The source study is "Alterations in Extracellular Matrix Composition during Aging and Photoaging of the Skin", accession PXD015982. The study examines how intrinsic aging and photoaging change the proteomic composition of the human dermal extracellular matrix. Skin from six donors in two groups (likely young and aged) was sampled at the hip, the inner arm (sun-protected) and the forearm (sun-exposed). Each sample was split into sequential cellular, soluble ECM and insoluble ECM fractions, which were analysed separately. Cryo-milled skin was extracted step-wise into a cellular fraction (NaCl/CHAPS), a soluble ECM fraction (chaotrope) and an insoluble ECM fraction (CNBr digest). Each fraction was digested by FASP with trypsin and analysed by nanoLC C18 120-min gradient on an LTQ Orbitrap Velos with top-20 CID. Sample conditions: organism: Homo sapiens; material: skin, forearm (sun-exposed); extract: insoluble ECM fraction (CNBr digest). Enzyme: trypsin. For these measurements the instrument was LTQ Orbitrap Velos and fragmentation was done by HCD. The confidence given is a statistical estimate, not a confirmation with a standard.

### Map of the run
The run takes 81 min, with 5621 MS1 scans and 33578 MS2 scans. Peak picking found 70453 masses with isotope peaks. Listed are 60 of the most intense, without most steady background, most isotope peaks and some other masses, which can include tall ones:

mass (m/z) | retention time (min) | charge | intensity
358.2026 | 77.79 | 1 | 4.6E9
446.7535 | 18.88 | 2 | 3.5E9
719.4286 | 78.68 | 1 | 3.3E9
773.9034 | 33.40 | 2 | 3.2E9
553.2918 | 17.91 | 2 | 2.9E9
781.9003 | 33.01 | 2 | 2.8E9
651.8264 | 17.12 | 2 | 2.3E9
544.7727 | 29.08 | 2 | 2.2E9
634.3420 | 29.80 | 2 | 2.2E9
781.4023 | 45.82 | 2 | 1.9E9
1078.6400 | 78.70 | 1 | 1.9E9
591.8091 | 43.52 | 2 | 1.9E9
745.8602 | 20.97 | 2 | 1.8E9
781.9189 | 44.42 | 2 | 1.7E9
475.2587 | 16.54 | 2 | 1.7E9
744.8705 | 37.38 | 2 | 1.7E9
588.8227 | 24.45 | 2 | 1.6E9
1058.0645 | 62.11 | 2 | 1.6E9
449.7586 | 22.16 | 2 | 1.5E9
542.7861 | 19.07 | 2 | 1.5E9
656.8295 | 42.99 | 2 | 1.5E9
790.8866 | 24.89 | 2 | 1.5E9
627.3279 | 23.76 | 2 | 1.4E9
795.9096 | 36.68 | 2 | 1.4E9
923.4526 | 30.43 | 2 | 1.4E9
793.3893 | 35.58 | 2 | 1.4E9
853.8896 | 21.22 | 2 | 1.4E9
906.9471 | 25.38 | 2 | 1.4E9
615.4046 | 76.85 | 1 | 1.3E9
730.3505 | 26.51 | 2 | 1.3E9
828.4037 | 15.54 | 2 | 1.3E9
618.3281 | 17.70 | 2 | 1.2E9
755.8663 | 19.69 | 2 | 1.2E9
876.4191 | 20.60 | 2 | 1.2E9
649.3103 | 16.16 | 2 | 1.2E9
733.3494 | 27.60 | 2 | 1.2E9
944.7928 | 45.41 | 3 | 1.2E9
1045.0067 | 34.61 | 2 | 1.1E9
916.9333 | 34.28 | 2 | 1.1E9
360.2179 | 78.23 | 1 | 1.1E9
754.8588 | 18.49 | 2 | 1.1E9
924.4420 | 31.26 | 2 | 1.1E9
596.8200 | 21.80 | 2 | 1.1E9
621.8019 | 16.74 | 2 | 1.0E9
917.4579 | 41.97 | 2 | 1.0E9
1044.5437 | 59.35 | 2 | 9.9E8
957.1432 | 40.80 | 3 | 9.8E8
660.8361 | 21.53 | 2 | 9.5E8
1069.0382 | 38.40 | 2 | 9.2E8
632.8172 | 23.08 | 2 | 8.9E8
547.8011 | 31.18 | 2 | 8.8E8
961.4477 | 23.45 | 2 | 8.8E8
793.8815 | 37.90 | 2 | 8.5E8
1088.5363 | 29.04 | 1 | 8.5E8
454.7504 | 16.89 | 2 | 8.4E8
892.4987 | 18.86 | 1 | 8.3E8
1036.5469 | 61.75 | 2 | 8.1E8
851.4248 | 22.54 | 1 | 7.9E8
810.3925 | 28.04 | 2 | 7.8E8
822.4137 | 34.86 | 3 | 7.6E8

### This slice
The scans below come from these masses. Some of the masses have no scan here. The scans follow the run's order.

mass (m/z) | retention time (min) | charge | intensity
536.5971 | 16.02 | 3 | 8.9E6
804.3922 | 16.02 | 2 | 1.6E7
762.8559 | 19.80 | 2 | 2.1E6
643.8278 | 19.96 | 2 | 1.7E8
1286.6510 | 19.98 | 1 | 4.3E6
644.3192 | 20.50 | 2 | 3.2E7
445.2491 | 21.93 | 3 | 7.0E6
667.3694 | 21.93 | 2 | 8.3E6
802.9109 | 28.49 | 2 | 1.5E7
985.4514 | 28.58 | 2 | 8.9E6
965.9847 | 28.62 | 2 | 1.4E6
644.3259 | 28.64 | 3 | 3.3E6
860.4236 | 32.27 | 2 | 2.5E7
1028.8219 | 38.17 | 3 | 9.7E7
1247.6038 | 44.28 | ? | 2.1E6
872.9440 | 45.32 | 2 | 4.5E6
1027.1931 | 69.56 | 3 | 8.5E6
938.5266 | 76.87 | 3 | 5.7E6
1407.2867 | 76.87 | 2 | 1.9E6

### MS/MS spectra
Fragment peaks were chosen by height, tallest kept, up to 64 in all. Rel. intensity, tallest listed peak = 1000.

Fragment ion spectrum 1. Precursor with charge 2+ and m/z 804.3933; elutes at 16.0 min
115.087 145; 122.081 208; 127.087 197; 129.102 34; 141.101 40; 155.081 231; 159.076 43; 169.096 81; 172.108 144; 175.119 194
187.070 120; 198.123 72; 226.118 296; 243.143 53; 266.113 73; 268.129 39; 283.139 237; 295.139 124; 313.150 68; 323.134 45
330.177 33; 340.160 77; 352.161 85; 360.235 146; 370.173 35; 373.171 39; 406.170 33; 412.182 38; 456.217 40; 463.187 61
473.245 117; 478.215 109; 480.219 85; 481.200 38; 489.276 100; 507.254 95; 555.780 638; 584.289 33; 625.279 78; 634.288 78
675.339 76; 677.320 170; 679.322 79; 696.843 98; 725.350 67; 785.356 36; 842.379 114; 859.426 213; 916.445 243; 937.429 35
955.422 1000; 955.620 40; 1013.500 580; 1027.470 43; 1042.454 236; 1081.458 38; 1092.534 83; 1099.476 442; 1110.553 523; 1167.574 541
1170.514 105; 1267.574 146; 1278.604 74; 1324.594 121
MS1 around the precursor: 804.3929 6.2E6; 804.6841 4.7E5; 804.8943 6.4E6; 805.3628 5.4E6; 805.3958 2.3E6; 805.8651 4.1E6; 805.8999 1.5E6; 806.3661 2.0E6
Marked peaks: 127.087 [int. GP-CO]; 155.081 [int. GP]; 159.076 [b2]; 175.119 [y1]; 187.070 [int. GE]; 198.123 [int. PQ-CO]; 226.118 [int. PQ]; 283.139 [int. GPQ]; 295.139 [b4-H2O]; 313.150 [b4]; 340.160 [int. GPQG]; 360.235 [y3]; 480.219 [b6-H2O]; 481.200 [b6-NH3]; 489.276 [y4]; 507.254 [y10++]; 555.780 [y11++]; 584.289 [y12++]; 675.339 [y6]; 696.843 [y14++]; 725.350 [y15++]; 859.426 [y8]; 916.445 [y9]; 1013.500 [y10]; 1092.534 [y11-H2O]; 1110.553 [y11]; 1167.574 [y12]; 1278.604 [y13-NH3]
ID: SAGPQGPPGPSGEEGKR
Reliability: secure

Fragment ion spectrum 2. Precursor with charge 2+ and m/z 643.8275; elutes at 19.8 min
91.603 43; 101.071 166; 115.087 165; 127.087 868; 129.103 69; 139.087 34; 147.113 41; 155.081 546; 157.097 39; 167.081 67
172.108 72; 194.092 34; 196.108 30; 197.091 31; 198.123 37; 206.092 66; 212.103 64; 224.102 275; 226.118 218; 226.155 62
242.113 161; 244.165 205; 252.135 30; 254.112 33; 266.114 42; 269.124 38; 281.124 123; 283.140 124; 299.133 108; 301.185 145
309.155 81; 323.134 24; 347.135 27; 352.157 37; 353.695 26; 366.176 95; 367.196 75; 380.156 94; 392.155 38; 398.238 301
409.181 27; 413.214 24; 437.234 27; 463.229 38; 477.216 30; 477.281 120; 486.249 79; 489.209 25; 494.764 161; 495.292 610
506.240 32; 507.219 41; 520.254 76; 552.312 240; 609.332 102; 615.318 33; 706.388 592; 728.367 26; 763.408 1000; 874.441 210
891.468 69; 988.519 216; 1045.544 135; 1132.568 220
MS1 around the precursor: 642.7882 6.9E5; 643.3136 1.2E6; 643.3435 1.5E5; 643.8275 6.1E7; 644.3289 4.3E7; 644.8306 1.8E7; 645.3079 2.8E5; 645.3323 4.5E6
Marked peaks: 101.071 [imm. Q]; 127.087 [a2]; 129.103 [y1-H2O]; 147.113 [y1]; 155.081 [b2]; 198.123 [int. PQ-CO]; 212.103 [int. GPG]; 224.102 [b3-H2O]; 226.118 [int. PQ]; 226.155 [y2-H2O]; 242.113 [b3]; 244.165 [y2]; 252.135 [int. GPP]; 269.124 [int. GPGG]; 281.124 [b4-H2O]; 283.140 [int. GPQ]; 299.133 [b4]; 301.185 [y3]; 309.155 [int. PGGP]; 353.695 [y8++]; 398.238 [y4]; 463.229 [int. PGGPPG]; 486.249 [y11-NH3++]; 494.764 [y11++]; 495.292 [y5]; 506.240 [b6-H2O]; 507.219 [b6-NH3]; 552.312 [y6]; 609.332 [y7]; 615.318 [y14++]; 706.388 [y8]; 763.408 [y9]; 874.441 [y10-NH3]; 891.468 [y10]; 988.519 [y11]; 1045.544 [y12]; 1132.568 [y13]
ID: GPSGPQGPGGPPGPK
Reliability: secure

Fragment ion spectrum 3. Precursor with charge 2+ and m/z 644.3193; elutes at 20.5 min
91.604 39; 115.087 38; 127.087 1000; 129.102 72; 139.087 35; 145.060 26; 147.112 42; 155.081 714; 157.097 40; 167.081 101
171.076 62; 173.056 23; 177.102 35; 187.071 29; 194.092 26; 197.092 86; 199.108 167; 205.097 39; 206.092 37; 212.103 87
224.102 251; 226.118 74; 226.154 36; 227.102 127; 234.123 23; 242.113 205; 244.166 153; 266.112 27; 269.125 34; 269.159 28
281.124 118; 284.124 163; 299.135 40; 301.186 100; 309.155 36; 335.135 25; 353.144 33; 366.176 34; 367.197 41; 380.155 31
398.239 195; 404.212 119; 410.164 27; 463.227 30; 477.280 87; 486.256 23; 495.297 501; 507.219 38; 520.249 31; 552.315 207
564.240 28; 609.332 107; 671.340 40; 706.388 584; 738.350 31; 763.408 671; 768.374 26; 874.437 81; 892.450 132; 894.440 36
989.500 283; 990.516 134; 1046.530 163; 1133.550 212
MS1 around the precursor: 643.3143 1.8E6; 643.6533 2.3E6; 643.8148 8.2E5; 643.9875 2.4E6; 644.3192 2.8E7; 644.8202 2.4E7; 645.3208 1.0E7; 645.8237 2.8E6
Compared with scan 2, the neutral mass is about 0.98 Da heavier. Shared peaks include scan 2's y2, y3, y4, y5, y6, y7, y8 and y9. Shifted by that mass: scan 2's y10 to 892.450, y11 to 989.500, y12 to 1046.530, y13 to 1133.550.
Marked peaks: 127.087 [a2]; 129.102 [y1-H2O]; 145.060 [int. SG]; 147.112 [y1]; 155.081 [b2]; 187.071 [int. Q(deam)G]; 199.108 [int. PQ(deam)-CO]; 212.103 [int. GPG]; 224.102 [b3-H2O]; 226.154 [y2-H2O]; 227.102 [int. PQ(deam)]; 242.113 [b3]; 244.166 [y2]; 269.125 [int. GPGG]; 281.124 [b4-H2O]; 284.124 [int. GPQ(deam)]; 299.135 [b4]; 301.186 [y3]; 309.155 [int. PGGP]; 398.239 [y4]; 463.227 [int. PGGPPG]; 495.297 [y5]; 507.219 [b6-H2O]; 552.315 [y6]; 564.240 [b7-H2O]; 609.332 [y7]; 706.388 [y8]; 763.408 [y9]; 892.450 [y10]; 989.500 [y11]; 1046.530 [y12]; 1133.550 [y13]
ID: GPSGPQ(deam)GPGGPPGPK
Reliability: secure

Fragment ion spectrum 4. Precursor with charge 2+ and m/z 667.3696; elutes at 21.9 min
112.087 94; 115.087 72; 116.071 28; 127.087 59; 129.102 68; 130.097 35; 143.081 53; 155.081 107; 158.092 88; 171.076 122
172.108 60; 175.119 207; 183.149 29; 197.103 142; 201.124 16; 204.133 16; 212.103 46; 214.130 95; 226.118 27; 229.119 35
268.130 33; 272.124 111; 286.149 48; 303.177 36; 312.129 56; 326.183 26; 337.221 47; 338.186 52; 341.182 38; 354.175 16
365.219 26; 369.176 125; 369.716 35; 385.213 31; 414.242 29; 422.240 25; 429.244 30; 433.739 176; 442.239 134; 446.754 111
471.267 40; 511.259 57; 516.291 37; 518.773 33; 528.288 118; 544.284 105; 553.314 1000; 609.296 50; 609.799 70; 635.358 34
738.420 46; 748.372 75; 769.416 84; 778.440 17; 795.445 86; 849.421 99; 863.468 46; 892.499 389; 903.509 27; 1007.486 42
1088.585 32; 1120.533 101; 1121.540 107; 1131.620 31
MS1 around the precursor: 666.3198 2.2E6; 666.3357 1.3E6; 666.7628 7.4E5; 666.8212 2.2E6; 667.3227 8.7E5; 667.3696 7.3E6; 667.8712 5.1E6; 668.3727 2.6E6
Marked peaks: 112.087 [imm. R-NH3]; 127.087 [int. PG-CO]; 155.081 [int. PG]; 158.092 [y1-NH3]; 175.119 [y1]; 201.124 [a2]; 214.130 [int. GR]; 226.118 [int. GPA]; 229.119 [b2]; 268.130 [b3-H2O]; 286.149 [y3-NH3]; 303.177 [y3]; 338.186 [b7-H2O++]; 365.219 [int. PGPI]; 369.716 [y8++]; 414.242 [a4]; 422.240 [int. PGPIG]; 442.239 [b4]; 446.754 [y10++]; 471.267 [y5]; 511.259 [y6-NH3]; 528.288 [y6]; 553.314 [y12++]; 738.420 [y8]; 795.445 [y9]; 863.468 [b9]; 892.499 [y10]; 1088.585 [b12]
ID: IDGRPGPIGPAGAR
Reliability: secure

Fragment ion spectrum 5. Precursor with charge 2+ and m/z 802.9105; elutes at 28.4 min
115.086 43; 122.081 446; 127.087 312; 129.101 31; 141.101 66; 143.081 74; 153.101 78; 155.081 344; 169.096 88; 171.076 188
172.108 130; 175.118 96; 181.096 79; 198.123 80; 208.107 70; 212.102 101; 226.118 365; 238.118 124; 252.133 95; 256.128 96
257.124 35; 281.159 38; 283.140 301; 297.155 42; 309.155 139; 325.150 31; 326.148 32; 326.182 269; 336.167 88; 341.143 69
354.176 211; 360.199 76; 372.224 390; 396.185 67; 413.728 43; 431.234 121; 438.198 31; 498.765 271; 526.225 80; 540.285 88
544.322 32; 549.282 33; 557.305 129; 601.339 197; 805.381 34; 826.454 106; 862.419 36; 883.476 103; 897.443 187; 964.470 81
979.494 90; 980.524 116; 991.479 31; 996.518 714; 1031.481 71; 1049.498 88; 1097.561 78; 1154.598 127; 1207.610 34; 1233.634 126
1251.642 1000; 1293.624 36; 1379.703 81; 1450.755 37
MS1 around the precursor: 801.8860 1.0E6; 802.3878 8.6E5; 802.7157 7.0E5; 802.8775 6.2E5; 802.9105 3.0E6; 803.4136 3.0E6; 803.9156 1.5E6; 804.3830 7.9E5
Marked peaks: 127.087 [a2]; 141.101 [int. PA-CO]; 155.081 [b2]; 169.096 [int. PA]; 175.118 [y1]; 198.123 [a3]; 208.107 [b3-H2O]; 226.118 [b3]; 238.118 [int. PGT-H2O]; 252.133 [int. PGP]; 256.128 [int. PGT]; 283.140 [b4]; 297.155 [int. PAGA]; 326.182 [a5]; 336.167 [b5-H2O]; 354.176 [b5]; 360.199 [y3]; 498.765 [y10++]; 540.285 [y11-H2O++]; 549.282 [y11++]; 979.494 [y10-NH3]; 996.518 [y10]; 1097.561 [y11]; 1154.598 [y12]; 1233.634 [y13-H2O]; 1251.642 [y13]; 1379.703 [y15]
ID: GPAGAPGTPGPQGISGQR
Reliability: secure

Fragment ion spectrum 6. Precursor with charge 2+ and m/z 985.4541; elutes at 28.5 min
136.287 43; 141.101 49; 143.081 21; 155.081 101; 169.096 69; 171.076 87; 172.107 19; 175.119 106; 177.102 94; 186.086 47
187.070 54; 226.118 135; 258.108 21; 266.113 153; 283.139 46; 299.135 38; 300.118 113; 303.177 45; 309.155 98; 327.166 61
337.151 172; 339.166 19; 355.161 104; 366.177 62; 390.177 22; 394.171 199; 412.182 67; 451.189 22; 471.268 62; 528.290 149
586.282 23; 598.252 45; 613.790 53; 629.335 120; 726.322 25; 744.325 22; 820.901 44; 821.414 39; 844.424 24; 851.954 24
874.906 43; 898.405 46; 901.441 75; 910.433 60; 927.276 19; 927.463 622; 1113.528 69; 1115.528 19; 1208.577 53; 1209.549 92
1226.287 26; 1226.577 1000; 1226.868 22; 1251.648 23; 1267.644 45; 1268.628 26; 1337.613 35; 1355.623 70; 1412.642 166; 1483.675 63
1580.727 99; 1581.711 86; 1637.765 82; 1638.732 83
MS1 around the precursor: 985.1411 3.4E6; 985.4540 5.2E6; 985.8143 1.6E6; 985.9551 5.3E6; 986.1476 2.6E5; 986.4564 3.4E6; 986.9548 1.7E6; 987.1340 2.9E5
Marked peaks: 141.101 [int. PA-CO]; 143.081 [int. P(ox)G-CO]; 155.081 [int. GP]; 169.096 [int. PA]; 171.076 [int. P(ox)G]; 175.119 [y1]; 177.102 [a2]; 186.086 [int. QG]; 187.070 [int. GE]; 226.118 [int. GPA]; 258.108 [int. AGE]; 283.139 [int. QGP]; 299.135 [int. P(ox)GQ]; 300.118 [int. GEP(ox)]; 303.177 [y3]; 327.166 [int. TGPA]; 355.161 [int. PAGE]; 390.177 [b4]; 471.268 [y5]; 528.290 [y6]; 613.790 [y13++]; 629.335 [y7]; 726.322 [b8-H2O]; 744.325 [b8]; 910.433 [y10-NH3]; 927.463 [y10]; 1113.528 [y12]; 1208.577 [y13-H2O]; 1209.549 [y13-NH3]; 1226.577 [y13]; 1337.613 [y14-H2O]; 1355.623 [y14]; 1412.642 [y15]; 1483.675 [y16]; 1580.727 [y17]; 1637.765 [y18]
ID: GFQGPAGEP(ox)GEP(ox)GQTGPAGAR
Reliability: favoured

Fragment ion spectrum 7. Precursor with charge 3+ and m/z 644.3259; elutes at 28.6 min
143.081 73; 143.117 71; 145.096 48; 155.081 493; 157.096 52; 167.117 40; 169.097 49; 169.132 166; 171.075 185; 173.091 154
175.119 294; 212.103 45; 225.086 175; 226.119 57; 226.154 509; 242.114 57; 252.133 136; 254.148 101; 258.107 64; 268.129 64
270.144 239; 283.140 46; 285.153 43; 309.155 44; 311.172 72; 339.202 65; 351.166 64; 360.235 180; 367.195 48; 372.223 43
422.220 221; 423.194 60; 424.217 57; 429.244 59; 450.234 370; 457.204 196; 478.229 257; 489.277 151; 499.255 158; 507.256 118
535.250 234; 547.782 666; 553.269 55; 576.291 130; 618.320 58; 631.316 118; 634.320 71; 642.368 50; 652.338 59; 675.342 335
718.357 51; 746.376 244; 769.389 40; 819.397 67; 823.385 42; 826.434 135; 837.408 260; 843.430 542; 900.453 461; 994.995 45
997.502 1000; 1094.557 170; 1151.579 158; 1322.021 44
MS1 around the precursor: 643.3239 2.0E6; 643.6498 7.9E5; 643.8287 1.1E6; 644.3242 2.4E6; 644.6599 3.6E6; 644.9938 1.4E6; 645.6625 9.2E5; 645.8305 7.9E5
Marked peaks: 155.081 [int. PG]; 169.097 [int. PA]; 175.119 [y1]; 226.119 [int. GPA]; 252.133 [int. PGP]; 258.107 [int. AGE]; 283.140 [int. QGP]; 309.155 [int. GPPG]; 360.235 [y3]; 422.220 [y8++]; 489.277 [y4]; 499.255 [y10++]; 547.782 [y11++]; 576.291 [y12++]; 618.320 [y5]; 631.316 [y13-H2O++]; 634.320 [b7-H2O]; 675.342 [y6]; 746.376 [y7]; 819.397 [b9-H2O]; 837.408 [b9]; 843.430 [y8]; 900.453 [y9]; 997.502 [y10]; 1094.557 [y11]; 1151.579 [y12]
ID: EPGPTGIQGPPGPAGEEGKR
Reliability: secure

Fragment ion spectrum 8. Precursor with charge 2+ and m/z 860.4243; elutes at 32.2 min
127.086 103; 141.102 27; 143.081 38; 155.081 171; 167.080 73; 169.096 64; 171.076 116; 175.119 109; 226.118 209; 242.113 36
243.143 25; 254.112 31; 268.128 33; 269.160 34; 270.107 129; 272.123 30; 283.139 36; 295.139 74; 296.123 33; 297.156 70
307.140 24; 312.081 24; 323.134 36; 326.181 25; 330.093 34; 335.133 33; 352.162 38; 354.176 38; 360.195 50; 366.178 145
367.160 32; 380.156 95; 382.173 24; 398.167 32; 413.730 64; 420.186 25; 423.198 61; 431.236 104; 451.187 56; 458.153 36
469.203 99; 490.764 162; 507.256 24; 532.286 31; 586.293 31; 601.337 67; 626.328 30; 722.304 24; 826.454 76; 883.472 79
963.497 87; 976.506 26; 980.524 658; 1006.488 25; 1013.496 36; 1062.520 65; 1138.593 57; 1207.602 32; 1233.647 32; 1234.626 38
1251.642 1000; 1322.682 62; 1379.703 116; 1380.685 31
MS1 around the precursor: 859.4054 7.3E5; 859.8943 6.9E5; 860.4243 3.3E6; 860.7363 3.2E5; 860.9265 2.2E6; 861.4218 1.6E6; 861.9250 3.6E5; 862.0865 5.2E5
Against scan 5, the neutral mass is about 115.03 Da heavier. Shared peaks include that scan's y1, y3, y13 and y15. Shifted by that mass: scan 5's b2 to 270.107 (b3 here), b4 to 398.167 (b5 here), b5 to 469.203 (b6 here).
Marked peaks: 175.119 [y1]; 226.118 [int. GPA]; 242.113 [a3]; 270.107 [b3]; 283.139 [int. GPQ]; 297.156 [int. PAGA]; 323.134 [b4-H2O]; 360.195 [y3]; 380.156 [b5-H2O]; 398.167 [b5]; 469.203 [b6]; 507.256 [int. PGTPGP]; 626.328 [y13++]; 1234.626 [y13-NH3]; 1251.642 [y13]; 1322.682 [y14]; 1379.703 [y15]
ID: DGPAGAPGTPGPQGISGQR
Reliability: probable

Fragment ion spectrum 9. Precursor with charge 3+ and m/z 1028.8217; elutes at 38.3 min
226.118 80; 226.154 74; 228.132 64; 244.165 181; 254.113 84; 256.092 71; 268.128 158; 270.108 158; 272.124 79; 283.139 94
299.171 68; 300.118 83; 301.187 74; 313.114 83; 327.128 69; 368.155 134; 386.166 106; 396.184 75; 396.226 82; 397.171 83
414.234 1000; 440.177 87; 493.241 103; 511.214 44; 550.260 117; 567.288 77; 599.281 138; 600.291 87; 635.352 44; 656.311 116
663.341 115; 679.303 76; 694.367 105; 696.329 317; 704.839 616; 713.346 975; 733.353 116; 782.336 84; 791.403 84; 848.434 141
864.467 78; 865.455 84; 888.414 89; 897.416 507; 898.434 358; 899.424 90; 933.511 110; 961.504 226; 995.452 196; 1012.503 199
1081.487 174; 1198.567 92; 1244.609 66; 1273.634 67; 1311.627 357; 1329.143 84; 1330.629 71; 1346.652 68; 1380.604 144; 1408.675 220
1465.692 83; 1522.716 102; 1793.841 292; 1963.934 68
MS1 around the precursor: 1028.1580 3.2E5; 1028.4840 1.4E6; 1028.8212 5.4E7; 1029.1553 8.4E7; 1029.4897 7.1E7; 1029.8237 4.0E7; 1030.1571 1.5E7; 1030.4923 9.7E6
Marked peaks: 226.118 [int. PQ]; 226.154 [y2-H2O]; 244.165 [y2]; 254.113 [int. P(ox)GT-H2O]; 256.092 [b3-H2O]; 268.128 [int. GPP(ox)]; 272.124 [int. P(ox)GT]; 283.139 [int. GPQ]; 299.171 [int. QGL]; 300.118 [int. P(ox)GE]; 301.187 [y3]; 313.114 [b4-H2O]; 386.166 [int. P(ox)GTGG]; 396.226 [y4-H2O]; 397.171 [int. PP(ox)GE]; 414.234 [y4]; 493.241 [int. PP(ox)GPQ]; 511.214 [int. PP(ox)GEN]; 550.260 [int. PP(ox)GPQG]; 599.281 [int. P(ox)GENGK]; 600.291 [y6]; 656.311 [y13++]; 704.839 [y14++]; 713.346 [y7]; 733.353 [y15++]; 888.414 [y19-H2O++]; 897.416 [y19++]; 1012.503 [y10]; 1198.567 [y12]; 1311.627 [y13]; 1329.143 [y28++]; 1408.675 [y14]; 1465.692 [y15]; 1522.716 [y16]; 1793.841 [y19]; 1963.934 [y21]
ID: GDTGPP(ox)GPQGLQGLP(ox)GTGGPP(ox)GENGKP(ox)GEP(ox)GPK
Reliability: outside chance

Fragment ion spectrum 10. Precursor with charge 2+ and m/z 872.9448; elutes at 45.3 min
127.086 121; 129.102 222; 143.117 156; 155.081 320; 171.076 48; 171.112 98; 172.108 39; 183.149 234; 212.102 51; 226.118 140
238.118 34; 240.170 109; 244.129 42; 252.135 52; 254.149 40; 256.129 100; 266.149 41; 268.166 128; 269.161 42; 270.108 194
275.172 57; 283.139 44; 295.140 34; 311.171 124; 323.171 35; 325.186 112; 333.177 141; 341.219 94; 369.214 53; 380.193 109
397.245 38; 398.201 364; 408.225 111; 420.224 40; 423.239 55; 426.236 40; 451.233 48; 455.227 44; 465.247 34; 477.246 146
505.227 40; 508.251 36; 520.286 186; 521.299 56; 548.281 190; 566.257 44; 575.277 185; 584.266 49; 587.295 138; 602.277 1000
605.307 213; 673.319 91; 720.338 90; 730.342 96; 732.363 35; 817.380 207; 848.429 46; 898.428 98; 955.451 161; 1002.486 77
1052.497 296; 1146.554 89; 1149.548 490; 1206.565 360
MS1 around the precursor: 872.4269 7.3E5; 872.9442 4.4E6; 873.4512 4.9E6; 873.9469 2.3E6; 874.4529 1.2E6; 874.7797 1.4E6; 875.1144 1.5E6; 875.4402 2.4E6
Marked peaks: 127.086 [int. GP-CO]; 143.117 [a2]; 155.081 [int. GP]; 171.112 [b2]; 226.118 [int. GPA]; 238.118 [int. TGP-H2O]; 244.129 [int. DK]; 252.135 [int. GPP]; 254.149 [b3-H2O]; 256.129 [int. TGP]; 268.166 [int. GPI]; 270.108 [int. PGD]; 283.139 [int. GPAG]; 311.171 [b4-H2O]; 323.171 [int. PGPA]; 325.186 [int. GPIG]; 333.177 [y3]; 369.214 [int. LTGP]; 380.193 [int. PGPAG]; 398.201 [int. PGDK]; 408.225 [b5-H2O]; 420.224 [int. PPGPA]; 426.236 [b5]; 451.233 [int. PGPAGA]; 455.227 [int. PGDKG]; 477.246 [int. PPGPAG]; 505.227 [y5]; 521.299 [b6-H2O]; 575.277 [y13++]; 584.266 [y6-H2O]; 602.277 [y6]; 673.319 [y7]; 730.342 [y8]; 898.428 [y10]; 955.451 [y11]; 1052.497 [y12]; 1149.548 [y13]; 1206.565 [y14]
ID: GLTGPIGPPGPAGAPGDKGE
Reliability: secure

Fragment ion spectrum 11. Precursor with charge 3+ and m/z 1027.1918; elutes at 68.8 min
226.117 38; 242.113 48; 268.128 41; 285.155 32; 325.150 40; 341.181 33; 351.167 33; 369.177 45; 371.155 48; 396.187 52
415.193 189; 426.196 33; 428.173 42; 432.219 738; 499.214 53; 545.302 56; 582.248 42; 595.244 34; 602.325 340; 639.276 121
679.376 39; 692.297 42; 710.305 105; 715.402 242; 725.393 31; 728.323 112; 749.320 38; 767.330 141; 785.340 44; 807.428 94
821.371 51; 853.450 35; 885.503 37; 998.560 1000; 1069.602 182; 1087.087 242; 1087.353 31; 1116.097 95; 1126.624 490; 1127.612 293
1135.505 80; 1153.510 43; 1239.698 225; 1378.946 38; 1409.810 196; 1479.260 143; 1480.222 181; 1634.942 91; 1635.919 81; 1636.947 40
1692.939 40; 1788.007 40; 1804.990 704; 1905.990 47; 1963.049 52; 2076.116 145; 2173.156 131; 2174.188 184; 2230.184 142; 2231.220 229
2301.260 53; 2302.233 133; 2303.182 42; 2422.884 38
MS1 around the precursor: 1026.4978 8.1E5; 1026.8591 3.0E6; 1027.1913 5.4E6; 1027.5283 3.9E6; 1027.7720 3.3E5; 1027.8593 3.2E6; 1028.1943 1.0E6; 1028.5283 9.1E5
Marked peaks: 242.113 [b3]; 428.173 [b5]; 499.214 [b6]; 639.276 [b8-H2O]; 710.305 [b9-H2O]; 728.323 [b9]; 767.330 [b10-H2O]; 785.340 [b10]; 998.560 [y10]
ID: GPSGEAGTAGPPGTPGPQGLLGAPGILGLPGSRGE
Reliability: uncertain

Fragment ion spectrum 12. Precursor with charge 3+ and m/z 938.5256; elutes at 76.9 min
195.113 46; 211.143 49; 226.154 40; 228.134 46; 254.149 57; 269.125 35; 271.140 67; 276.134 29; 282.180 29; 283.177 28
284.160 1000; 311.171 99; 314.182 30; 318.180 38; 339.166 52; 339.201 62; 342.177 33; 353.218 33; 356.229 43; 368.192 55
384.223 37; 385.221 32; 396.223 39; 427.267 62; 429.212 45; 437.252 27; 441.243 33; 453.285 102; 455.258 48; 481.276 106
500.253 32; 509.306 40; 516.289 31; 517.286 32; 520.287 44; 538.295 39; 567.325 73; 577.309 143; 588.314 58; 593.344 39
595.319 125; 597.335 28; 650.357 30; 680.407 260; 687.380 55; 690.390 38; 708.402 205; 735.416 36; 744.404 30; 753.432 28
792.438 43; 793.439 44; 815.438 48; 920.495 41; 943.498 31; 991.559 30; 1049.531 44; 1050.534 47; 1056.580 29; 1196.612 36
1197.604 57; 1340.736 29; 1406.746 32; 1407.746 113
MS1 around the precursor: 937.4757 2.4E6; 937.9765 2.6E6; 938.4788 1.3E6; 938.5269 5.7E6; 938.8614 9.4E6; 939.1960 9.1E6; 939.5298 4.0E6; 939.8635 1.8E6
Marked peaks: 228.134 [int. VGA]; 254.149 [int. GVP]; 271.140 [b3]; 284.160 [y3]; 311.171 [int. GVPG]; 318.180 [int. FGL]; 353.218 [int. VPGV]; 368.192 [int. PGVGG]; 481.276 [int. PGVGGL]; 588.314 [b6]; 687.380 [b7]; 744.404 [b8]; 815.438 [b9]; 943.498 [b11]; 991.559 [y12]; 1056.580 [b12]; 1340.736 [b16]
ID: AAQFGLVGAAGLGGLGVGGLGVPGVGGLGGIPPA
Reliability: probable

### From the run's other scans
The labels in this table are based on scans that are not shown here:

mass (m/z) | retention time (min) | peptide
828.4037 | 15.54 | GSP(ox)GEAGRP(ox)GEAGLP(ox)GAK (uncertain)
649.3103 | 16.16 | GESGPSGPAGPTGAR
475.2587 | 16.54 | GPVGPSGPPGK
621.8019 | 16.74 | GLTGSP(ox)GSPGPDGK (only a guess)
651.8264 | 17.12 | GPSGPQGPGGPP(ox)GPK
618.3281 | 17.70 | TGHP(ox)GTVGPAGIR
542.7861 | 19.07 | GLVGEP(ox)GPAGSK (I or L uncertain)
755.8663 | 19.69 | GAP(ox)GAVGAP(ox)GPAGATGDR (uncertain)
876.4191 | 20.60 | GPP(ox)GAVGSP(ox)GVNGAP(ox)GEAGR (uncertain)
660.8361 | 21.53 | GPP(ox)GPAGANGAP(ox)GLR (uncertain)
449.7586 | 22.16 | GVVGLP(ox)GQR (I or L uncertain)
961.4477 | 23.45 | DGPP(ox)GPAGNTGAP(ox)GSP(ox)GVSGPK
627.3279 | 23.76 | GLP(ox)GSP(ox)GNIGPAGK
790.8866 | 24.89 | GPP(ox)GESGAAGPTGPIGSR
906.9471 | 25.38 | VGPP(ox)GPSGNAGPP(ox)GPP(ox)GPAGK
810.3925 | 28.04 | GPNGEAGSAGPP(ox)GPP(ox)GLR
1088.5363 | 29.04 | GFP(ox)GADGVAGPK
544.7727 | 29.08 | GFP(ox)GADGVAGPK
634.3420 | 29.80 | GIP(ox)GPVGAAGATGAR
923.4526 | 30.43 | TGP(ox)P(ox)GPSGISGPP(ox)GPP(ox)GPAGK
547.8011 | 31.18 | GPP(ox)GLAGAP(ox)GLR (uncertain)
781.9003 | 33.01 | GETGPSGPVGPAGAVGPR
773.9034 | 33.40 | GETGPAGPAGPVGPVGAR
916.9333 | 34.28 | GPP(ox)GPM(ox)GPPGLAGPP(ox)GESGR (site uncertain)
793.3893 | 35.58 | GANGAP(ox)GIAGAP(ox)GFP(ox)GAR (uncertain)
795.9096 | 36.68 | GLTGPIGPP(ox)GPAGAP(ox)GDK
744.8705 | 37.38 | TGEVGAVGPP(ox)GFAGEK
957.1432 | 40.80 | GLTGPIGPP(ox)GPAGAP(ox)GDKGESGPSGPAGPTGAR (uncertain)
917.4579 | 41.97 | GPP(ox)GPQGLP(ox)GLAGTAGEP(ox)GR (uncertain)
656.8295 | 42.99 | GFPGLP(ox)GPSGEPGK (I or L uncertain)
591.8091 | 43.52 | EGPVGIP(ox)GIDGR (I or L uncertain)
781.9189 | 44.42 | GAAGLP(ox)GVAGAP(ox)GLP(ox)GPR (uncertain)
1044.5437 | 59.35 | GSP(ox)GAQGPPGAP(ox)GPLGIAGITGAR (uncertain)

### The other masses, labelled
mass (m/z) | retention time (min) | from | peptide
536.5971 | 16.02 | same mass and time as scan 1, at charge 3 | SAGPQGPPGPSGEEGKR
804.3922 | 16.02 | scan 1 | SAGPQGPPGPSGEEGKR
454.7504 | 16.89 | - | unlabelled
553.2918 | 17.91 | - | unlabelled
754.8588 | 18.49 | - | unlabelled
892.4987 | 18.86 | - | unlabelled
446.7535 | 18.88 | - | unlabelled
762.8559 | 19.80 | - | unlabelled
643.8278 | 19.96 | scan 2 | GPSGPQGPGGPPGPK
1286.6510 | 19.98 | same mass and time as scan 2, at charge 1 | GPSGPQGPGGPPGPK
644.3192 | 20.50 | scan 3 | GPSGPQ(deam)GPGGPPGPK
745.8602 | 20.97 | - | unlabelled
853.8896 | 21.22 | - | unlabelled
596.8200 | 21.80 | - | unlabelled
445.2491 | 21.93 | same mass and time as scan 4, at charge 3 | IDGRPGPIGPAGAR
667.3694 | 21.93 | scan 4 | IDGRPGPIGPAGAR
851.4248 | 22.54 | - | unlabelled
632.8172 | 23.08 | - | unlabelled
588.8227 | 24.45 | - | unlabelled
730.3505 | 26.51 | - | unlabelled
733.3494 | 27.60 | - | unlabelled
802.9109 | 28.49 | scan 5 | GPAGAPGTPGPQGISGQR
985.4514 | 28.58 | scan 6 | GFQGPAGEP(ox)GEP(ox)GQTGPAGAR (uncertain)
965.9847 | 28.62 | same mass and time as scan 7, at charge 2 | EPGPTGIQGPPGPAGEEGKR
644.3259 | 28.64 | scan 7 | EPGPTGIQGPPGPAGEEGKR
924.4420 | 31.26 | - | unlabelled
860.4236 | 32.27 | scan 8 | DGPAGAPGTPGPQGISGQR
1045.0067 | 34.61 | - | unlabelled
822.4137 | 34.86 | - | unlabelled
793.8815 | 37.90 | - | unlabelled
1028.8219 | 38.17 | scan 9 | GDTGPP(ox)GPQGLQGLP(ox)GTGGPP(ox)GENGKP(ox)GEP(ox)GPK (only a guess)
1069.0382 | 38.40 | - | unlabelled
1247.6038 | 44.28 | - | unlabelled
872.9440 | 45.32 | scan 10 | GLTGPIGPPGPAGAPGDKGE
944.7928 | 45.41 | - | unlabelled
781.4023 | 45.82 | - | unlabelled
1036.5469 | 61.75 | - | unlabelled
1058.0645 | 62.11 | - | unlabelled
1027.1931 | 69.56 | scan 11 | GPSGEAGTAGPPGTPGPQGLLGAPGILGLPGSRGE (only a guess)
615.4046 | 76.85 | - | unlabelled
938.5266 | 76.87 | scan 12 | AAQFGLVGAAGLGGLGVGGLGVPGVGGLGGIPPA
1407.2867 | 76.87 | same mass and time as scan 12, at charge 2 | AAQFGLVGAAGLGGLGVGGLGVPGVGGLGGIPPA
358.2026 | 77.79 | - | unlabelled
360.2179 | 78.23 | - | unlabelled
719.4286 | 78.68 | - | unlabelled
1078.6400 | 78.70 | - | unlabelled